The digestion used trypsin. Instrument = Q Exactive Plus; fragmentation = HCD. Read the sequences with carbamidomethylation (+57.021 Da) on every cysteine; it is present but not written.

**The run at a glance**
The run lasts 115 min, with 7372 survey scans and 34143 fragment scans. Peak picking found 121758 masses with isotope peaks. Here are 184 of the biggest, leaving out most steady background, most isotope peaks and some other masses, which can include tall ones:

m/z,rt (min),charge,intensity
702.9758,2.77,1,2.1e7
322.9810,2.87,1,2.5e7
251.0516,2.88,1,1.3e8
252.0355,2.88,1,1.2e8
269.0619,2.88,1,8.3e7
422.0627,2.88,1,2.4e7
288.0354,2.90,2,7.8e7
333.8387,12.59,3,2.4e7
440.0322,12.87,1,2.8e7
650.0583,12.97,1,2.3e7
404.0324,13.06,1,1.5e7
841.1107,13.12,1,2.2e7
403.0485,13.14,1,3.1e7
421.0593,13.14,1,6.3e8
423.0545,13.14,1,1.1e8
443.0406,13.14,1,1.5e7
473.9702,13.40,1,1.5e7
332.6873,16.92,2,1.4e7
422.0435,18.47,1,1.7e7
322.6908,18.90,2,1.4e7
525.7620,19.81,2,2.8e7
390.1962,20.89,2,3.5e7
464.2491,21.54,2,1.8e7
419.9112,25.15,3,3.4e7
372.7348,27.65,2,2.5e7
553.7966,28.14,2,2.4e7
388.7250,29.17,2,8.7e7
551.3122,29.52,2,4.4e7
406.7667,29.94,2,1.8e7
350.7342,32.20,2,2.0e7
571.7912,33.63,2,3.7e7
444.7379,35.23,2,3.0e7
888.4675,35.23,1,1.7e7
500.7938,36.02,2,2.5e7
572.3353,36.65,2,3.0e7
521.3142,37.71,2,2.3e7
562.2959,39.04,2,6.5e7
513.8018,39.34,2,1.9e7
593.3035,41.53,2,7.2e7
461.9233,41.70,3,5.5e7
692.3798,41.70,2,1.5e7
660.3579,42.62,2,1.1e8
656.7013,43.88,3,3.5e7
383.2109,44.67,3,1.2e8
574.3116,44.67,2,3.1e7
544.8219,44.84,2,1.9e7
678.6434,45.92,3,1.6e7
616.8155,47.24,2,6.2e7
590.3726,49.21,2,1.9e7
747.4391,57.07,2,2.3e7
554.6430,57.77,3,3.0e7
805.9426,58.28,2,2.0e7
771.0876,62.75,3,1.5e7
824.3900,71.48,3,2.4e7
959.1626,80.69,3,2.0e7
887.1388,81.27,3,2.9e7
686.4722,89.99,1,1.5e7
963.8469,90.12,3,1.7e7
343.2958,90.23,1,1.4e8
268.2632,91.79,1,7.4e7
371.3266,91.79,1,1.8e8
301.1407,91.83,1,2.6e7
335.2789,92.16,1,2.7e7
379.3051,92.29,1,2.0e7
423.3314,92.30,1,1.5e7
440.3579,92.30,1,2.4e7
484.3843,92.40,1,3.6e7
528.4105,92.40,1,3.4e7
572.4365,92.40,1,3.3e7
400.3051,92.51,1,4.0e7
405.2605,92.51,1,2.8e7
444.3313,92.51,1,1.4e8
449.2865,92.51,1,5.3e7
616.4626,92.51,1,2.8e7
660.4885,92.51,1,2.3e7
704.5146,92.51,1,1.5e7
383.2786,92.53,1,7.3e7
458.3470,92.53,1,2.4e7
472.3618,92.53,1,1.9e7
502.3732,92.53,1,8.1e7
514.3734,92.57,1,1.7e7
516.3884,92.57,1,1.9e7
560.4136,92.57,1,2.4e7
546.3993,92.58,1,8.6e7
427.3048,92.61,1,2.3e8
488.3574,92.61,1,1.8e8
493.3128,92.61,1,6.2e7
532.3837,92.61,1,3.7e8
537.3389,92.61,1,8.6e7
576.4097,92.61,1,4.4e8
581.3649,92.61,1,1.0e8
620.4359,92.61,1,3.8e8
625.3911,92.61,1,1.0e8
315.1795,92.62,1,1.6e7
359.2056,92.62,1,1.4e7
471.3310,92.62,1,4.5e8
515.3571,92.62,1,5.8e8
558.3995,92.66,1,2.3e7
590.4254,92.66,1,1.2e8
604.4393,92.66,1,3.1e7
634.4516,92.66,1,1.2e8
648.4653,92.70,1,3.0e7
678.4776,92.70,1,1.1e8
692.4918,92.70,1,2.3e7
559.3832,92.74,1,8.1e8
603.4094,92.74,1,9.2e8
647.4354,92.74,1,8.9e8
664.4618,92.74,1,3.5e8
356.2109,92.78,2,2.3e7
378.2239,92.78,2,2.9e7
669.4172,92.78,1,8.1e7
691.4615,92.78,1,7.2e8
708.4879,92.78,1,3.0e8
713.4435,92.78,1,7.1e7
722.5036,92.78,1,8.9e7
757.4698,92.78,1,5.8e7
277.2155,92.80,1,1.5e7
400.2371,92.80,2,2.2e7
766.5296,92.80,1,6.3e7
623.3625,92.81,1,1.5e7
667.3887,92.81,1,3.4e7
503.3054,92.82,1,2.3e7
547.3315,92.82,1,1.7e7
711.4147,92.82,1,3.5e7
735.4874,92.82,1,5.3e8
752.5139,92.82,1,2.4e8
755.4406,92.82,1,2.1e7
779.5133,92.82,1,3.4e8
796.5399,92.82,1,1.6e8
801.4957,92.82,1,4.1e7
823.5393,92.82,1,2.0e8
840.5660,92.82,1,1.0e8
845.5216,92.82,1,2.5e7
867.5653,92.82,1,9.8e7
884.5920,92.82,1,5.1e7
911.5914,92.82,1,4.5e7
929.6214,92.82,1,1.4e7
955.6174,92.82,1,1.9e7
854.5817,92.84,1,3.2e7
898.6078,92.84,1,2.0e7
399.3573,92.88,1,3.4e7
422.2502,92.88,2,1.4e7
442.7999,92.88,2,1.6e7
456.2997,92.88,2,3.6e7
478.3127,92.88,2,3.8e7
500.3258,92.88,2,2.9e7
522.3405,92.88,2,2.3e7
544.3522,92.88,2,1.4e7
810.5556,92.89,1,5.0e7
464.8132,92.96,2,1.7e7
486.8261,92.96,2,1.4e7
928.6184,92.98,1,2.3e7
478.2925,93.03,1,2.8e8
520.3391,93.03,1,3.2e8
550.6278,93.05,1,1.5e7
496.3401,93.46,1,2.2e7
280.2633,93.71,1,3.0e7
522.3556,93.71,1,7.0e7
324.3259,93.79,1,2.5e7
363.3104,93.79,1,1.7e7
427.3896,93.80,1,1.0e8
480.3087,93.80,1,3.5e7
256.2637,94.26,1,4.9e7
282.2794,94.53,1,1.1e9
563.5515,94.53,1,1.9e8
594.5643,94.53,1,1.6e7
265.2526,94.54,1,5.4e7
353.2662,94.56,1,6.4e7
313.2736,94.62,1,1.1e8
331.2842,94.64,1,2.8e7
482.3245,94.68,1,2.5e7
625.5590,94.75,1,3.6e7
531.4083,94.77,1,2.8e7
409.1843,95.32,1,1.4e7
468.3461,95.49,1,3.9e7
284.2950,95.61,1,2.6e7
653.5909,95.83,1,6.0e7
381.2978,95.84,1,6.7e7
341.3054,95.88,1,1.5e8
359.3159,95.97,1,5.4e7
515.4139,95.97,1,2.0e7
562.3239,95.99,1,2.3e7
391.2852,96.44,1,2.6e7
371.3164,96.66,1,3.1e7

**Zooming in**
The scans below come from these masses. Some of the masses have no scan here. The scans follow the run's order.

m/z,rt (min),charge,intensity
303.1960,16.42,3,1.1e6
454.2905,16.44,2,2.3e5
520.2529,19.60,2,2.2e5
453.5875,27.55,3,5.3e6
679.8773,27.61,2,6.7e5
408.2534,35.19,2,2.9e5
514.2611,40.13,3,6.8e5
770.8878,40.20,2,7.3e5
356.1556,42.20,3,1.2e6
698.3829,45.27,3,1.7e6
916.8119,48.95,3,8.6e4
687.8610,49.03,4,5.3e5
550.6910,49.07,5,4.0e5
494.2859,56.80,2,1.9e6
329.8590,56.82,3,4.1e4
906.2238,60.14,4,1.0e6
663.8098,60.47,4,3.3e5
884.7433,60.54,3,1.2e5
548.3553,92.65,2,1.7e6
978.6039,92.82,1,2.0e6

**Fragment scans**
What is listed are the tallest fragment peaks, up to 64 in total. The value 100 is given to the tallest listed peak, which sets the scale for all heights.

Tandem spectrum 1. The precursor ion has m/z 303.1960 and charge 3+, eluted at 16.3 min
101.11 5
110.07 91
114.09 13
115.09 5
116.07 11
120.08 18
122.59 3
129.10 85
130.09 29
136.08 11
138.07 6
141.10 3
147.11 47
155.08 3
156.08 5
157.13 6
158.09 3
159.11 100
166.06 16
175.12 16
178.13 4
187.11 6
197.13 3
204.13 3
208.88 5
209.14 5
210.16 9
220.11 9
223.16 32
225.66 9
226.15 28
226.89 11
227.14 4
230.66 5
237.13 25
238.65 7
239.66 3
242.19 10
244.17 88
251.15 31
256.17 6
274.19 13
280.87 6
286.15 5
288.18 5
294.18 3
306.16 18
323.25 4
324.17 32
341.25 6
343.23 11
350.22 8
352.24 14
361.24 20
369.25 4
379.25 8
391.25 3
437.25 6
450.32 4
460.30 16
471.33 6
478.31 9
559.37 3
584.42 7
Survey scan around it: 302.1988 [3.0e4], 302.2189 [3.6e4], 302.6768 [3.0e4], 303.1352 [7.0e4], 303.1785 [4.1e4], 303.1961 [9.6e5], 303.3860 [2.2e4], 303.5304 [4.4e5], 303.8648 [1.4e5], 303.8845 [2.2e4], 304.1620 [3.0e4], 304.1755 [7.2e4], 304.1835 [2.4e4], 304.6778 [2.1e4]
Sequence: SVHIKVPK (near certain)
Marked peaks: a2 159.11; immonium H 110.07; y2 244.17; y1-H2O 129.10; y1 147.11; b3 324.17; internal HI-CO 223.16; internal HI 251.15; y1-NH3 130.09; y2-H2O 226.15; internal VH 237.13; y6 2+ 361.24; b3-H2O 306.16; y3 343.23; internal IK 242.19; internal VHIK 478.31; internal HIK 379.25; internal VHI 350.22; y5 584.42; y4 471.33; b2 187.11; b4 437.25; internal IKV 341.25; immonium K 101.11; internal VH-CO 209.14; y2-NH3 227.14; internal VP 197.13; y2 2+ 122.59

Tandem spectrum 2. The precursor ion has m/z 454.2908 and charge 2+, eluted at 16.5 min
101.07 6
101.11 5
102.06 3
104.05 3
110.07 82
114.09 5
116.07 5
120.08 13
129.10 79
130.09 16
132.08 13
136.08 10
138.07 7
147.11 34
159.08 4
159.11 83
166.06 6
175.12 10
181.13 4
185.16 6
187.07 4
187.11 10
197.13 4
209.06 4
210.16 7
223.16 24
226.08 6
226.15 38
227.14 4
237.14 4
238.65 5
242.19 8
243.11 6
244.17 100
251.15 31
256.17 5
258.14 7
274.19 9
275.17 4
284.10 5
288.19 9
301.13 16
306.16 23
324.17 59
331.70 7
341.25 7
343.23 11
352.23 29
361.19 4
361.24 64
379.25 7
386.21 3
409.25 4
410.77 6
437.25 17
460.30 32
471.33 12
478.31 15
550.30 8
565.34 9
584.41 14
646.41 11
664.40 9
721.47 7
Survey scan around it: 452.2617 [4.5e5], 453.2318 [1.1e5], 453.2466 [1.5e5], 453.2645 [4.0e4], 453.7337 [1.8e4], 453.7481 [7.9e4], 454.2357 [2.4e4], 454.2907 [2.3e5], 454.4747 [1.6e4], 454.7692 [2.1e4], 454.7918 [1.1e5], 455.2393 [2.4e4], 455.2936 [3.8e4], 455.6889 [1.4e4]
The same neutral mass as scan 1, in a different charge state and at about the same time. Recurring here: scan 1's b3, b4, y1, y2, y3, y4, y5 and y6 2+.
Sequence: SVHIKVPK (near certain)
Marked peaks: y2 244.17; a2 159.11; immonium H 110.07; y1-H2O 129.10; y6 2+ 361.24; b3 324.17; y2-H2O 226.15; y1 147.11; internal HI 251.15; internal HI-CO 223.16; b3-H2O 306.16; b4 437.25; y1-NH3 130.09; internal VHIK 478.31; y5 584.41; y4 471.33; y3 343.23; b6-H2O 646.41; b2 187.11; b5 565.34; internal IK 242.19; internal IKV 341.25; y6 721.47; internal HIK 379.25; y7 2+ 410.77; immonium K 101.11; internal VP 197.13; y2-NH3 227.14; a4 409.25; internal VH 237.14

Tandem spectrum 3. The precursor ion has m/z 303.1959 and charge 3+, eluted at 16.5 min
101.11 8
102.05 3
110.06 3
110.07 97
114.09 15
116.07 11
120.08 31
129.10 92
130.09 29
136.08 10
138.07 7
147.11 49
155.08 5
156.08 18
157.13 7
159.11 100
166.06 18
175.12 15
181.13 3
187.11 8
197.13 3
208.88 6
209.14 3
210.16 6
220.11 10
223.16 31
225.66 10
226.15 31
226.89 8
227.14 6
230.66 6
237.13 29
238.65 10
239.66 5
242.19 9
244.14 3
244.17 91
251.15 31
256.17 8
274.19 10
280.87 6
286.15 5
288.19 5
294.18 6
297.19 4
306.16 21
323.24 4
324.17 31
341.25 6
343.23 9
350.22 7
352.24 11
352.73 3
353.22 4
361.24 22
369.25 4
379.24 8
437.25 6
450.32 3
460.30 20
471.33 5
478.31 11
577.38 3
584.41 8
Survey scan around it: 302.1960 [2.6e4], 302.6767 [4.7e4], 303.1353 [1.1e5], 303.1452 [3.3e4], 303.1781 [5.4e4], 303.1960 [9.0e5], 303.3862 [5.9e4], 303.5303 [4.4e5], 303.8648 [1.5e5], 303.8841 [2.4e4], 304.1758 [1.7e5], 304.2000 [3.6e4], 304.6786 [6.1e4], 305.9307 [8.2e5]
Same precursor as scan 1 and at about the same time. Shared peaks include that scan's b3, b4, y1, y2, y3, y4, y5 and y6 2+.
Sequence: SVHIKVPK (near certain)
Marked peaks: a2 159.11; immonium H 110.07; y1-H2O 129.10; y2 244.17; y1 147.11; internal HI-CO 223.16; internal HI 251.15; y2-H2O 226.15; b3 324.17; y1-NH3 130.09; internal VH 237.13; y6 2+ 361.24; b3-H2O 306.16; internal VHIK 478.31; internal IK 242.19; y3 343.23; immonium K 101.11; b2 187.11; internal HIK 379.24; y5 584.41; internal VHI 350.22; internal IKV 341.25; y2-NH3 227.14; b4 437.25; y4 471.33; prec-H2O 3+ 297.19; internal VP 197.13

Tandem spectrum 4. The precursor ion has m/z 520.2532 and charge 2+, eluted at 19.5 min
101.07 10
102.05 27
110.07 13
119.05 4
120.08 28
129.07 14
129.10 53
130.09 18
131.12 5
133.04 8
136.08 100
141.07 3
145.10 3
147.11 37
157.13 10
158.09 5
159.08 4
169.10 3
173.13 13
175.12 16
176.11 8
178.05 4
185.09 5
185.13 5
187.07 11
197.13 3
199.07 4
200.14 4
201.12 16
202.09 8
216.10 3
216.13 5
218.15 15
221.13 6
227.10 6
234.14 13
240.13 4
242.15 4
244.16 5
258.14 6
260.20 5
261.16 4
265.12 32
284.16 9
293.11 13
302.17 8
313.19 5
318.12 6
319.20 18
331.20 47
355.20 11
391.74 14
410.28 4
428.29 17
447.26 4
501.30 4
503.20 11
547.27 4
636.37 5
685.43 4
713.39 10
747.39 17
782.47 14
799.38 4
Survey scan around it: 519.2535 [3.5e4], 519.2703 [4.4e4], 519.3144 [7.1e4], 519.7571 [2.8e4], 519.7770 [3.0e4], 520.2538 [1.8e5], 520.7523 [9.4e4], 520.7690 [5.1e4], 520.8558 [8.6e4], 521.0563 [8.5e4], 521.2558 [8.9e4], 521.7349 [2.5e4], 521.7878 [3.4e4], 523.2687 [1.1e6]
Sequence: YESLTDPSK (likely)
Marked peaks: immonium Y 136.08; y1-H2O 129.10; y3 331.20; y1 147.11; a2 265.12; immonium E 102.05; y1-NH3 130.09; y7 747.39; b2 293.11; y2 234.14; internal SLT-H2O 284.16; internal SLT 302.17; y3-H2O 313.19; y2-H2O 216.13; y5 547.27

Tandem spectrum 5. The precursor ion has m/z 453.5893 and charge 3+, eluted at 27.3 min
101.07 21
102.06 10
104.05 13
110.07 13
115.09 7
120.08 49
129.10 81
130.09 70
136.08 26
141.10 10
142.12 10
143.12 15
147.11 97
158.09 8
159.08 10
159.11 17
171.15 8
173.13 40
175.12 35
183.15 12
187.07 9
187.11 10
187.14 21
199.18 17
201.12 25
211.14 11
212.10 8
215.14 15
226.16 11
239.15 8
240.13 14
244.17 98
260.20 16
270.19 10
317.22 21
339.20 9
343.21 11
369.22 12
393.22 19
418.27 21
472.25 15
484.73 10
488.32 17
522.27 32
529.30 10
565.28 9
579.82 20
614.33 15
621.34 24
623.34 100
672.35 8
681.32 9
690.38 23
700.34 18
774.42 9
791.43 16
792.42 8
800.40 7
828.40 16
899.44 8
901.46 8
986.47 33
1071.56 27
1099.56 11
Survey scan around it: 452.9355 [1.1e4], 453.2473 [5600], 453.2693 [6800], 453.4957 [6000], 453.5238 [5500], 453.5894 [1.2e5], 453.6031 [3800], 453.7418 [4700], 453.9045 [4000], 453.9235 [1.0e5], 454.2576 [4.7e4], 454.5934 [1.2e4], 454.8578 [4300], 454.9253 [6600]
Sequence: no reliable match

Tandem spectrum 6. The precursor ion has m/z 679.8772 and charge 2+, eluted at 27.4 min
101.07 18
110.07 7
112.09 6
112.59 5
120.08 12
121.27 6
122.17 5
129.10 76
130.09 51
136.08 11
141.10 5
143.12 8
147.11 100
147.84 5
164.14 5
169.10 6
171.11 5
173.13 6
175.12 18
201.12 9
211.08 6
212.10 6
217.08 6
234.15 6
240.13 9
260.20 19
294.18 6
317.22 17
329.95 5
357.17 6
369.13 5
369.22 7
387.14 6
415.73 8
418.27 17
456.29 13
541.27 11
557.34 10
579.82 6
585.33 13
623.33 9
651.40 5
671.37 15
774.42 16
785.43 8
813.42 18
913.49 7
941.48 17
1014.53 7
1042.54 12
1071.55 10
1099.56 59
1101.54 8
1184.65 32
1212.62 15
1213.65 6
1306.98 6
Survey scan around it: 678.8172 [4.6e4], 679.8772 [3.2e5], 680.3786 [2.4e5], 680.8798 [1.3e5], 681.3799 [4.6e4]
Sequence: none found

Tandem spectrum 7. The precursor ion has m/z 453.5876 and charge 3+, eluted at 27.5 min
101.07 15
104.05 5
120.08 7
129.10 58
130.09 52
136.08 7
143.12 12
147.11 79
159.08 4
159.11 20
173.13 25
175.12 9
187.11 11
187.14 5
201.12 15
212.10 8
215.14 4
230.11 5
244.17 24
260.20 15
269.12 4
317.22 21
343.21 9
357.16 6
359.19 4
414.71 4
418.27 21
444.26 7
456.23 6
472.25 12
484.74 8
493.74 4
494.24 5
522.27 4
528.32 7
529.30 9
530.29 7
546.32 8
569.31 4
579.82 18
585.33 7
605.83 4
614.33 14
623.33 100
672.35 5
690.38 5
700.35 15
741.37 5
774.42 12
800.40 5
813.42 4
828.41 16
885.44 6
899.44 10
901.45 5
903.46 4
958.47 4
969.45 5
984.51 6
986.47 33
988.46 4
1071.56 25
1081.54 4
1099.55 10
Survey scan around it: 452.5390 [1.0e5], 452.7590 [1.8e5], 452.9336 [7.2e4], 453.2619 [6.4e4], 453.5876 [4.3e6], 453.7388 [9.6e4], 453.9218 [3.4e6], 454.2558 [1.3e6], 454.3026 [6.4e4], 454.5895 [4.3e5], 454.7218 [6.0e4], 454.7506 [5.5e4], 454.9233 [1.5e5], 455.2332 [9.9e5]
Sequence: unknown

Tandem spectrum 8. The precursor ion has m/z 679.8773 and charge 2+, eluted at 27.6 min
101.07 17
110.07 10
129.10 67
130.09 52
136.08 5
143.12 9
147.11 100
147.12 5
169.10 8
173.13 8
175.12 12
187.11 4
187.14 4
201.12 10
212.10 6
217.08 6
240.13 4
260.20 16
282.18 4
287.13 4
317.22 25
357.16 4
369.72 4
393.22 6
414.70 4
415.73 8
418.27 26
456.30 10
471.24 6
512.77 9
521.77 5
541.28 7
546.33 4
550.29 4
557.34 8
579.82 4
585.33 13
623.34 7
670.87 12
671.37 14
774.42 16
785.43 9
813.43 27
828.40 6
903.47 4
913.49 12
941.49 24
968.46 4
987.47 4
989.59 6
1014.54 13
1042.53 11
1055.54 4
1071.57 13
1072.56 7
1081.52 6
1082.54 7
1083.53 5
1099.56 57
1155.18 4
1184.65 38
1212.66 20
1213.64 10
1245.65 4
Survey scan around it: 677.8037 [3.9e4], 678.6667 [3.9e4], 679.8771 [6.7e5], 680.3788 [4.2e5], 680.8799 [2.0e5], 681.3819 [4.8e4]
Sequence: unknown

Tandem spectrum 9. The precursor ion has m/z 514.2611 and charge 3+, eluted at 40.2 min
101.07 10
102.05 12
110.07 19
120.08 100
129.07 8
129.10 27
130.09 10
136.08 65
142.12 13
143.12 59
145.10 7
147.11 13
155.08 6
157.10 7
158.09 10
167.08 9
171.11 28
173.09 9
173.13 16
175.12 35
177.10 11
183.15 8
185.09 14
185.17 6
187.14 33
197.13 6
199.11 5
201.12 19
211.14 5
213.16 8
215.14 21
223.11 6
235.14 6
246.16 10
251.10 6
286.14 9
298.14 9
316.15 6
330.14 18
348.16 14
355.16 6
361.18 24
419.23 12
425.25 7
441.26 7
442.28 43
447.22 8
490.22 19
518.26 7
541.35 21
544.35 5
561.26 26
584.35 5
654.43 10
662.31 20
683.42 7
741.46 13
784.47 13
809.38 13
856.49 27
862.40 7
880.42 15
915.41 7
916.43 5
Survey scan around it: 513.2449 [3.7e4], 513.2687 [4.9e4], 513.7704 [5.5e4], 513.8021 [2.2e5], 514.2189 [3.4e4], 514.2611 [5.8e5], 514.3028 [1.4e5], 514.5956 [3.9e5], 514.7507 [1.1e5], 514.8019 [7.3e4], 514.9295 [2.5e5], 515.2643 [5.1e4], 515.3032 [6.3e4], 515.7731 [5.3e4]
Sequence: not identified

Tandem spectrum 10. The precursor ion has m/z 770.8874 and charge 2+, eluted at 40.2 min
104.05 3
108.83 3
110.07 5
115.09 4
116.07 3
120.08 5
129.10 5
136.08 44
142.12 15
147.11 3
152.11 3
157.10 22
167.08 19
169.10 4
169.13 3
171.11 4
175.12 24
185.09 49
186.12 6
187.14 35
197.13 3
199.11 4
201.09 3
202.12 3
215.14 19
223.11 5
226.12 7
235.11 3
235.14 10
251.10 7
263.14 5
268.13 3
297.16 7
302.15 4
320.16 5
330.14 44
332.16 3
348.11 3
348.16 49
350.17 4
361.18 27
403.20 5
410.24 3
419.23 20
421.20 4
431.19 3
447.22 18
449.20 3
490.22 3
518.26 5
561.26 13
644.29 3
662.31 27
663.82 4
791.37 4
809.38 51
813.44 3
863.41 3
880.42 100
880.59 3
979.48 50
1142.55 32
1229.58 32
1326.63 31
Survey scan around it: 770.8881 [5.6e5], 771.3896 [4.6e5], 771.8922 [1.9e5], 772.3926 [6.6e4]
Sequence: not identified

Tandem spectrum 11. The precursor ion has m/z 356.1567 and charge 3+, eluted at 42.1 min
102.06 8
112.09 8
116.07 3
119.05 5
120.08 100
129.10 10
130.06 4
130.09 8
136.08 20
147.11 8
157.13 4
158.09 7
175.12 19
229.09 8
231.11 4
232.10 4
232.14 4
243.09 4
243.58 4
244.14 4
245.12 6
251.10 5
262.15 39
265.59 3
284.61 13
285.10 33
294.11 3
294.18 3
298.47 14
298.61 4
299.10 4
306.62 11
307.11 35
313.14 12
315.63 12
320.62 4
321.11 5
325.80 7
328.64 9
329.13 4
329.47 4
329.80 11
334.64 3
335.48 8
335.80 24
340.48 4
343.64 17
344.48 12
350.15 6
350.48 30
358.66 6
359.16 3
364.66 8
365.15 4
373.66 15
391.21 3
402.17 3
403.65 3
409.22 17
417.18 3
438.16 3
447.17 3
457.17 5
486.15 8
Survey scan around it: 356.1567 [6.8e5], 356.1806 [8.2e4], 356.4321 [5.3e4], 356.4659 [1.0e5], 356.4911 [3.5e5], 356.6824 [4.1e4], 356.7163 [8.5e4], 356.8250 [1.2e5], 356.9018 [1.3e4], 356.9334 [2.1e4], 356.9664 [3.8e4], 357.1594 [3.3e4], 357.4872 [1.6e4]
Sequence: no peptide assigned

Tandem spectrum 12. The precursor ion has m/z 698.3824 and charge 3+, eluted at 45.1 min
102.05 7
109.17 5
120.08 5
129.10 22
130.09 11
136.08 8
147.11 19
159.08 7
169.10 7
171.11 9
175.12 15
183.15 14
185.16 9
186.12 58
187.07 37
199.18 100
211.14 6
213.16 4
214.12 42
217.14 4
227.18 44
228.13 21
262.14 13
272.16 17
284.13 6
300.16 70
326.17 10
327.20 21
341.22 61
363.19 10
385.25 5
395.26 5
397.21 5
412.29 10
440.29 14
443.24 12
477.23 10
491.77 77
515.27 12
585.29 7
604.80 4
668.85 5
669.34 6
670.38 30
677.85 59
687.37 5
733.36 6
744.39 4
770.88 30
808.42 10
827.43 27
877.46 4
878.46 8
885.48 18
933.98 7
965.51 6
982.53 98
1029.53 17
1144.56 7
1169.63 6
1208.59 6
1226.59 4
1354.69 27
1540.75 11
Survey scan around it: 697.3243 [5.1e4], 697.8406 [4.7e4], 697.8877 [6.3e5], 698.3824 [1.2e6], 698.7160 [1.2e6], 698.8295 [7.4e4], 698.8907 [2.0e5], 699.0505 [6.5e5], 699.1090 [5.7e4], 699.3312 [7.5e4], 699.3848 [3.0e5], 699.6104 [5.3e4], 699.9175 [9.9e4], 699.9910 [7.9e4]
Sequence: IINVIGEPIDERGPINTDK (near certain)
Marked peaks: a2 199.18; internal IGE 300.16; b3 341.22; y12 2+ 677.85; internal NV-CO 186.12; b2 227.18; internal NV 214.12; internal GE 187.07; y14 2+ 770.88; y12 1354.69; y15 2+ 827.43; y1-H2O 129.10; internal INV 327.20; internal IN 228.13; y1 147.11; y9 1029.53; internal PI-CO 183.15; b4 440.29; y2 262.14; y9 2+ 515.27; y1-NH3 130.09; y14 1540.75; a4 412.29; internal PID 326.17; y3 363.19; y4 477.23; internal IG 171.11; internal VI-CO 185.16; immonium E 102.05; internal GE-CO 159.08; y10 1144.56; y17 2+ 933.98; y13-H2O 2+ 733.36; internal PI 211.14; internal GEP 284.13; y12-NH3 2+ 669.34; b18-NH3 2+ 965.51; y12-H2O 2+ 668.85; internal IGEP 397.21; y7 744.39; internal VI 213.16

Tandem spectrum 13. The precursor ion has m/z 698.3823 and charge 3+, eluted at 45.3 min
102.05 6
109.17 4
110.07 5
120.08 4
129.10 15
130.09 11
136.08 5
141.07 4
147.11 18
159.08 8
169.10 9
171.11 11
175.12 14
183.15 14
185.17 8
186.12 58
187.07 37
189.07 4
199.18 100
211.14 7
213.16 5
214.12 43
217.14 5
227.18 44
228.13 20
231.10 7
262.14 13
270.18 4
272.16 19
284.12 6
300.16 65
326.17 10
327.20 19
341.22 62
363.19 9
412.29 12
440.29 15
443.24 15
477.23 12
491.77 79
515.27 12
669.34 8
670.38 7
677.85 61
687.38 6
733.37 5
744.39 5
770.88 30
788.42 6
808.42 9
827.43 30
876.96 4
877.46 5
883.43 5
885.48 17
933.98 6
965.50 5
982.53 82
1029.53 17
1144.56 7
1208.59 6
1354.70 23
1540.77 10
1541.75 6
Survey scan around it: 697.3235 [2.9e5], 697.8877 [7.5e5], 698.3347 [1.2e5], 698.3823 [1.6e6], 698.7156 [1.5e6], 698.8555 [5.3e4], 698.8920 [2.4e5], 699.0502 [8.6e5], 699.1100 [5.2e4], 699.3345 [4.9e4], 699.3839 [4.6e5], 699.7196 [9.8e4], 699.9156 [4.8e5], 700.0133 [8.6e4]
The same precursor as scan 12 and at about the same time. Recurring here: that scan's y9 2+, y10, y12, y12 2+, y14, y14 2+, y15 2+ and y17 2+.
Sequence: IINVIGEPIDERGPINTDK (near certain)
Marked peaks: a2 199.18; internal IGE 300.16; b3 341.22; y12 2+ 677.85; internal NV-CO 186.12; b2 227.18; internal NV 214.12; internal GE 187.07; y14 2+ 770.88; y15 2+ 827.43; y12 1354.70; internal IN 228.13; internal INV 327.20; y1 147.11; y9 1029.53; b4 440.29; y1-H2O 129.10; internal PI-CO 183.15; y2 262.14; a4 412.29; y9 2+ 515.27; y4 477.23; internal IG 171.11; y1-NH3 130.09; internal PID 326.17; y14 1540.77; y3 363.19; internal GE-CO 159.08; internal VI-CO 185.17; y12-NH3 2+ 669.34; internal PI 211.14; y10 1144.56; immonium E 102.05; internal GEP 284.12; y17 2+ 933.98; y7 744.39; y16 2+ isotope 877.46; internal VI 213.16; y13-H2O 2+ 733.37; b18-NH3 2+ 965.50; y16 2+ 876.96; internal VIG 270.18

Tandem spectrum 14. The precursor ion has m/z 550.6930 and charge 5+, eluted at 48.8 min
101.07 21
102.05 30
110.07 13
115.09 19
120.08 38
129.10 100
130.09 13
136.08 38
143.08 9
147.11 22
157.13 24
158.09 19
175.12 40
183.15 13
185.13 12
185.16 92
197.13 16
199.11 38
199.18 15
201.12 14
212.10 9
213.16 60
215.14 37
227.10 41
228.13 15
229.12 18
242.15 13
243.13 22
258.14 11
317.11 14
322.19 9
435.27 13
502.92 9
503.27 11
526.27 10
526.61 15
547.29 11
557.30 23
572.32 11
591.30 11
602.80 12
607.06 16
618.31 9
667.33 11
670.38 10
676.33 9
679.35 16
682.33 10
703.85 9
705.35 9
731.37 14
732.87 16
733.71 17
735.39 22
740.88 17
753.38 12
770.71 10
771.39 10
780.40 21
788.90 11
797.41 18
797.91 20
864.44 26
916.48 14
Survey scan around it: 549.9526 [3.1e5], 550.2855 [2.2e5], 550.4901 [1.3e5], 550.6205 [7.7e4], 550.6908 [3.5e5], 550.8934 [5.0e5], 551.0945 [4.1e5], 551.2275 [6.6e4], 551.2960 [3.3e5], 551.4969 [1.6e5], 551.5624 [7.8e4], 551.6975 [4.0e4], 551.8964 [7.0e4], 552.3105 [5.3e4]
Sequence: KLEADINELEIALDHANKANAEAQK at M+1 (very likely)
Marked peaks: y1-H2O 129.10; immonium E 102.05; b5 557.30; y1 147.11; immonium Q 101.07; y15 2+ isotope 797.91; y15 2+ 797.41; y14 2+ 740.88; y7 731.37; y1-NH3 130.09; immonium H 110.07; y2-NH3 258.14; y11 2+ 591.30; y15-NH3 2+ 788.90; b6 670.38; y13 2+ 705.35

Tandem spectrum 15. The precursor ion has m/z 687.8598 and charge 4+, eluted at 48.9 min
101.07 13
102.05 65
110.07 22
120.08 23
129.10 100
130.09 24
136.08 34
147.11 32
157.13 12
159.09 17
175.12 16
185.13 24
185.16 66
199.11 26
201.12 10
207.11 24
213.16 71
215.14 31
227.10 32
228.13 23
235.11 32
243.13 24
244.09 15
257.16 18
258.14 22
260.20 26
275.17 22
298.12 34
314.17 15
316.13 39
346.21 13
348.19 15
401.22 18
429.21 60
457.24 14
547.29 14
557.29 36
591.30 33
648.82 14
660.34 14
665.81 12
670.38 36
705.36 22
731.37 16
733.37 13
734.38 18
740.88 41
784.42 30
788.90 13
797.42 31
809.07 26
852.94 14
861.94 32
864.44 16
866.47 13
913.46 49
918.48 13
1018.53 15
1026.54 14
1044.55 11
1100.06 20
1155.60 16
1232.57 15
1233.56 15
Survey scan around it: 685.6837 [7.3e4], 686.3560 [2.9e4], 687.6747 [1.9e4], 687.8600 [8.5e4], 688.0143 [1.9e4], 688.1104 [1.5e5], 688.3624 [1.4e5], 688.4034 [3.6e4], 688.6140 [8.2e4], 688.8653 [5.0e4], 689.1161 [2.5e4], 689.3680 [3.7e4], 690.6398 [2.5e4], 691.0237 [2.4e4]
Sequence: KLEADINELEIALDHANKANAEAQK (near certain)
Marked peaks: y1-H2O 129.10; immonium E 102.05; b8 913.46; y14 2+ 740.88; b6 670.38; b5 557.29; y11 2+ 591.30; y1 147.11; y16 2+ 861.94; y15 2+ 797.42; b7 784.42; y1-NH3 130.09; immonium H 110.07; y2-NH3 258.14; y13 2+ 705.36; y2 275.17; y2-H2O 257.16; b10 1155.60; y7 731.37; internal LEA 314.17; b8 2+ 457.24; b15 2+ 852.94; y12 2+ 648.82; y6 660.34; b9 1026.54; y3 346.21; y15-NH3 2+ 788.90; immonium Q 101.07; y17 2+ 918.48; y10 1044.55

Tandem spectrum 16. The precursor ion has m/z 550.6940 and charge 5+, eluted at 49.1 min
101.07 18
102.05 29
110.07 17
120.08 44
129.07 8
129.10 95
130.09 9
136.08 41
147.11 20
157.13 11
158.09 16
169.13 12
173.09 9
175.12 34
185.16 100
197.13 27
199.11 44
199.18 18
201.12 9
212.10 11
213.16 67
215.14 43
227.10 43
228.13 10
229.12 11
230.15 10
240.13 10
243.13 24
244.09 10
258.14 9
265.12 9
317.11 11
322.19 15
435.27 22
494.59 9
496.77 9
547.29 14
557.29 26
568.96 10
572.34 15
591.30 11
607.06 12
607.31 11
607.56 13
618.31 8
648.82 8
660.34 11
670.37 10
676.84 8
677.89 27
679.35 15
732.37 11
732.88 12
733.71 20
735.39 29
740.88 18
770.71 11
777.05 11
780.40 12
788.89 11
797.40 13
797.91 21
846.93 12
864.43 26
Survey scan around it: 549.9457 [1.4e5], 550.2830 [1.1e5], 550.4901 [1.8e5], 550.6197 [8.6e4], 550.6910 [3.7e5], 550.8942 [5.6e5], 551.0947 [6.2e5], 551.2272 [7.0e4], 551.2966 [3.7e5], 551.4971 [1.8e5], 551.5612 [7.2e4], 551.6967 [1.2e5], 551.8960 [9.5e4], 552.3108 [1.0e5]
Sequence: KLEADINELEIALDHANKANAEAQK at M+1 (very likely)
Marked peaks: y1-H2O 129.10; immonium E 102.05; b5 557.29; y1 147.11; y14 2+ 740.88; immonium Q 101.07; immonium H 110.07; y14-NH3 2+ isotope 732.88; y6 660.34; y14-NH3 2+ 732.37; y15-NH3 2+ 788.89; y11 2+ 591.30; b6 670.37; b15 3+ 568.96; y1-NH3 130.09; y2-NH3 258.14; y12 2+ 648.82

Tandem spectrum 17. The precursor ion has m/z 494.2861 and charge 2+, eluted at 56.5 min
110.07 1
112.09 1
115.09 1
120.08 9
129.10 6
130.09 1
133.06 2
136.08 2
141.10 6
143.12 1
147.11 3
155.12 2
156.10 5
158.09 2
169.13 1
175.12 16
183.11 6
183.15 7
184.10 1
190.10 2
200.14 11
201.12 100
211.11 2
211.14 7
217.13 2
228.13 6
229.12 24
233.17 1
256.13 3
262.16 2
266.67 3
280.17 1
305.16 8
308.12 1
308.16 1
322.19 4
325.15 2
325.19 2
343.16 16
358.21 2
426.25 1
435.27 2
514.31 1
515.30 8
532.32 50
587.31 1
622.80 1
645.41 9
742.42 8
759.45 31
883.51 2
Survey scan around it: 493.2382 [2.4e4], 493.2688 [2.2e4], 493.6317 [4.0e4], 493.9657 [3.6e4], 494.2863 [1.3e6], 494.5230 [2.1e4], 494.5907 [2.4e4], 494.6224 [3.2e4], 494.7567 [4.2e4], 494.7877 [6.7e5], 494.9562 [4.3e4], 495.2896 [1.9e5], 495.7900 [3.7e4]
Sequence: DINLPIFR (near certain)
Marked peaks: a2 201.12; y4 532.32; y6 759.45; b2 229.12; b3 343.16; y1 175.12; internal IN-CO 200.14; immonium F 120.08; y5 645.41; y2-NH3 305.16; y6-NH3 742.42; y4-NH3 515.30; internal LP 211.14; internal LP-CO 183.15; internal IN 228.13; y2 322.19; y4 2+ 266.67; y1-NH3 158.09; internal NLP 325.19; y3 435.27; b3-H2O 325.15; internal PIF 358.21; b2-H2O 211.11; immonium R-NH3 112.09; y4-H2O 514.31

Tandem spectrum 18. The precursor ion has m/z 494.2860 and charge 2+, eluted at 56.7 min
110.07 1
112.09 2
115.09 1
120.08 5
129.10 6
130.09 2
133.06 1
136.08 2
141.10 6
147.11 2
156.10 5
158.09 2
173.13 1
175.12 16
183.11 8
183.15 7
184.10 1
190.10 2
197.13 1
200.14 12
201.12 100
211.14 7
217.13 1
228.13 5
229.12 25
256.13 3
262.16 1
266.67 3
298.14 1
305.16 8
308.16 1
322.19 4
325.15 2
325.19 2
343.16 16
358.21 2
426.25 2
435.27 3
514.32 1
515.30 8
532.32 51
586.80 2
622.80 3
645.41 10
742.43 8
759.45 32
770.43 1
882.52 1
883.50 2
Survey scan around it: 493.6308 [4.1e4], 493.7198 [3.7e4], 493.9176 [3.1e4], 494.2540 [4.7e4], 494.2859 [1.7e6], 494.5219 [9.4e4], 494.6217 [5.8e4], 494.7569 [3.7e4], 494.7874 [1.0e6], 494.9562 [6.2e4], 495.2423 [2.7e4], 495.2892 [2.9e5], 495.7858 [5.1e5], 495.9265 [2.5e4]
Same precursor as scan 17 and at about the same time. Shared peaks include that scan's b3, y1, y2, y3, y4, y4 2+, y5 and y6.
Sequence: DINLPIFR (near certain)
Marked peaks: a2 201.12; y4 532.32; y6 759.45; b2 229.12; y1 175.12; b3 343.16; internal IN-CO 200.14; y5 645.41; y4-NH3 515.30; y2-NH3 305.16; y6-NH3 742.43; internal LP 211.14; internal LP-CO 183.15; internal IN 228.13; immonium F 120.08; y2 322.19; y4 2+ 266.67; y3 435.27; internal PIF 358.21; y1-NH3 158.09; internal NLP 325.19; b3-H2O 325.15; immonium R-NH3 112.09; y4-H2O 514.32

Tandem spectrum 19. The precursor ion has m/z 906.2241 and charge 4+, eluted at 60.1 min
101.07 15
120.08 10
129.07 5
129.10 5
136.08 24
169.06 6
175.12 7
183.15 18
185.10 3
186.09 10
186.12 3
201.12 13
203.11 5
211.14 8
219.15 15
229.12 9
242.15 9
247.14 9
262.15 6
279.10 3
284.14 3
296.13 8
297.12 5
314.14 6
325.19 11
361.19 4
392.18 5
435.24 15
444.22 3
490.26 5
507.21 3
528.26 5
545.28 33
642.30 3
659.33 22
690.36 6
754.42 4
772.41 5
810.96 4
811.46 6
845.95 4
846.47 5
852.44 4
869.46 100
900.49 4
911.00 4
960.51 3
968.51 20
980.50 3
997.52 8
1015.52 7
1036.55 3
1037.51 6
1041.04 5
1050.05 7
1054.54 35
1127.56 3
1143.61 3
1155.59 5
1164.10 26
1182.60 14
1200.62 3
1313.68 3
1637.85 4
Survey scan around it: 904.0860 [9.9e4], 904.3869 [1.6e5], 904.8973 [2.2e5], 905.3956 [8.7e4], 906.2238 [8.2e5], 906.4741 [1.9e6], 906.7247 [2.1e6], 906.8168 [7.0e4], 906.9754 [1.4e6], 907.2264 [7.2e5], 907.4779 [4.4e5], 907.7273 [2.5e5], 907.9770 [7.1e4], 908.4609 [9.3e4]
Sequence: no confident match

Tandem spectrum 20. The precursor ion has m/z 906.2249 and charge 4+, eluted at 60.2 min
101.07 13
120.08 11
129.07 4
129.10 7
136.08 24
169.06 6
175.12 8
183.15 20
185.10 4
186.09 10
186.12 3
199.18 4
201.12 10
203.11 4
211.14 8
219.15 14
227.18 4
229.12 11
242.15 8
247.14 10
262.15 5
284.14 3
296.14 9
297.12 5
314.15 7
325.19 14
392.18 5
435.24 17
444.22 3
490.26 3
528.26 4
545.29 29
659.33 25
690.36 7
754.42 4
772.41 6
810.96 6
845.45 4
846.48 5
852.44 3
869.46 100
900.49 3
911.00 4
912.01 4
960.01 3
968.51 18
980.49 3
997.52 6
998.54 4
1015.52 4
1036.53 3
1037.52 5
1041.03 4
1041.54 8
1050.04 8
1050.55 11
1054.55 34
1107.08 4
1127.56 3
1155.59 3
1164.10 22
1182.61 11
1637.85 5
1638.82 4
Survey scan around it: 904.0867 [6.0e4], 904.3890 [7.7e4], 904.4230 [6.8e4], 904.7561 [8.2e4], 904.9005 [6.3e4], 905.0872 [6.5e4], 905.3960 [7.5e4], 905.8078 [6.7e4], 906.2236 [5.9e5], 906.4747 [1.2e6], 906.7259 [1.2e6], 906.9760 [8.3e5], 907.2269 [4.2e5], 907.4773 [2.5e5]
Sequence: no reliable match

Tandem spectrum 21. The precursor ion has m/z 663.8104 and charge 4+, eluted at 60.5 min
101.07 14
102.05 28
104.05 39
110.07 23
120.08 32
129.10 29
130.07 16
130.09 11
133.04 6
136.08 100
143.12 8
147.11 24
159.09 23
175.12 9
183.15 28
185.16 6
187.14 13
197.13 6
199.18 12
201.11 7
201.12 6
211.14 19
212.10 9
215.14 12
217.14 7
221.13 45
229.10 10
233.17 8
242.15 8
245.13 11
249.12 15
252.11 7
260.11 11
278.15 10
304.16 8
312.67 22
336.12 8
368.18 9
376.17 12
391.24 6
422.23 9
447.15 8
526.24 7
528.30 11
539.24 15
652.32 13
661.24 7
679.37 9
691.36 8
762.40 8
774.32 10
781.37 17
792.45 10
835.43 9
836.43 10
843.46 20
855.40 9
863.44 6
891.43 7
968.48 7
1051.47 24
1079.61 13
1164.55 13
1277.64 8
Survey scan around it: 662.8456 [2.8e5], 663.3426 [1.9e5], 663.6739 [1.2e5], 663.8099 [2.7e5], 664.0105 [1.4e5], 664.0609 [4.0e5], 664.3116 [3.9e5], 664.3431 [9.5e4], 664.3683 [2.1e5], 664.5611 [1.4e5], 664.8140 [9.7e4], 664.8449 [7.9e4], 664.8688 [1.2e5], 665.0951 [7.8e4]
Sequence: MVHNGIEYGDMQLICEAYHIMK (near certain)
Marked peaks: immonium Y 136.08; immonium M 104.05; y1-H2O 129.10; immonium E 102.05; y8 1051.47; y1 147.11; immonium H 110.07; b7 781.37; b5 539.24; immonium Q 101.07; b6 652.32; y9 1164.55; y4 528.30; y1-NH3 130.09; y2 278.15; b3 368.18; y5 691.36; internal YGD 336.12; y6 762.40; y10 1277.64; y7 891.43; y8 2+ 526.24; y3 391.24; immonium C(cam) 133.04

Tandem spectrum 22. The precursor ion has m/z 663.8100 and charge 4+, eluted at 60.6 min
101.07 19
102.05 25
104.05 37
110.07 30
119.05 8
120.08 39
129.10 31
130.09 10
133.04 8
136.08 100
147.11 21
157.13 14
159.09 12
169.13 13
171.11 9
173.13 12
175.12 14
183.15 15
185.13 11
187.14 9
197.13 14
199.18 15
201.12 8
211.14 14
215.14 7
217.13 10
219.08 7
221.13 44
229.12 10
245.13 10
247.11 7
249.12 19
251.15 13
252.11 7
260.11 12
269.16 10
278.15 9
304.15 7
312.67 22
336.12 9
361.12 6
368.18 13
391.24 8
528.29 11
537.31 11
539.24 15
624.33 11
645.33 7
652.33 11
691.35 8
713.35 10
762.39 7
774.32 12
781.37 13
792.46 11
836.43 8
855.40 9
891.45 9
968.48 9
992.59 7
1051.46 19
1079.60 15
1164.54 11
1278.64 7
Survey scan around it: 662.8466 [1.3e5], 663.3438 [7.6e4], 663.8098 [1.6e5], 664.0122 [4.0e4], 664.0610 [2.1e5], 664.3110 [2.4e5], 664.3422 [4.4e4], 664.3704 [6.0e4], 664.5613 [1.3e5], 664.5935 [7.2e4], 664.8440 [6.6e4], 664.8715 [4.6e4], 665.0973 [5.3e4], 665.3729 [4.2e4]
Same precursor as scan 21 and at about the same time. The peaks in common include scan 21's y2, y3, y4, y5, y6, y7, y8 and y9.
Sequence: MVHNGIEYGDMQLICEAYHIMK (near certain)
Marked peaks: immonium Y 136.08; immonium M 104.05; y1-H2O 129.10; immonium H 110.07; immonium E 102.05; y1 147.11; immonium Q 101.07; y8 1051.46; b5 539.24; b3 368.18; b7 781.37; b6 652.33; y9 1164.54; y4 528.29; a6 624.33; y1-NH3 130.09; internal YGD 336.12; y7 891.45; y2 278.15; y5 691.35; y3 391.24; immonium C(cam) 133.04; y6 762.39; internal CEA 361.12

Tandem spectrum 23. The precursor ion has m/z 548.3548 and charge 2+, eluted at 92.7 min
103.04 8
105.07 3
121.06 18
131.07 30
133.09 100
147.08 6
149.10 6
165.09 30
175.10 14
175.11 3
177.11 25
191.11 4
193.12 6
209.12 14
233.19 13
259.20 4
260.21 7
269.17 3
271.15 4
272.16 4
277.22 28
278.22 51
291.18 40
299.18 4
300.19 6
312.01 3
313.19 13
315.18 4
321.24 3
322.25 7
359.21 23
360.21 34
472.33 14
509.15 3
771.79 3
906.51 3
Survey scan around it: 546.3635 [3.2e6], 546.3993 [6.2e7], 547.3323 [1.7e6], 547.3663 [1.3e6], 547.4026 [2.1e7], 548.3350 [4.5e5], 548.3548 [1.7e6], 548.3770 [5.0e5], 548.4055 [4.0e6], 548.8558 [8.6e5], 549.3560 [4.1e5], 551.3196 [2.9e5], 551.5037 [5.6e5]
Sequence: not identified

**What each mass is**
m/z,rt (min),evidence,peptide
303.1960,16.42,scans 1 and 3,SVHIKVPK
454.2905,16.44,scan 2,SVHIKVPK
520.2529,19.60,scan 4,YESLTDPSK (uncertain)
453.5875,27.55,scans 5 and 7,unlabelled
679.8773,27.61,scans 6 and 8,unlabelled
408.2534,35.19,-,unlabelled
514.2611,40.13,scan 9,unlabelled
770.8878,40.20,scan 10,unlabelled
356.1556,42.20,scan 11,unlabelled
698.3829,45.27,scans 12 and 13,IINVIGEPIDERGPINTDK
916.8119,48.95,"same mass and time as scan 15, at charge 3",KLEADINELEIALDHANKANAEAQK
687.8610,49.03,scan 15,KLEADINELEIALDHANKANAEAQK
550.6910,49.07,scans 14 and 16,KLEADINELEIALDHANKANAEAQK at M+1
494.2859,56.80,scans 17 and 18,DINLPIFR
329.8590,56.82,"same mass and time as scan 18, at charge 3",DINLPIFR
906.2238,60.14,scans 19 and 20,unlabelled
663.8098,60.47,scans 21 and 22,MVHNGIEYGDMQLICEAYHIMK
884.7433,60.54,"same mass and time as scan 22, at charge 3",MVHNGIEYGDMQLICEAYHIMK
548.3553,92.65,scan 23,unlabelled
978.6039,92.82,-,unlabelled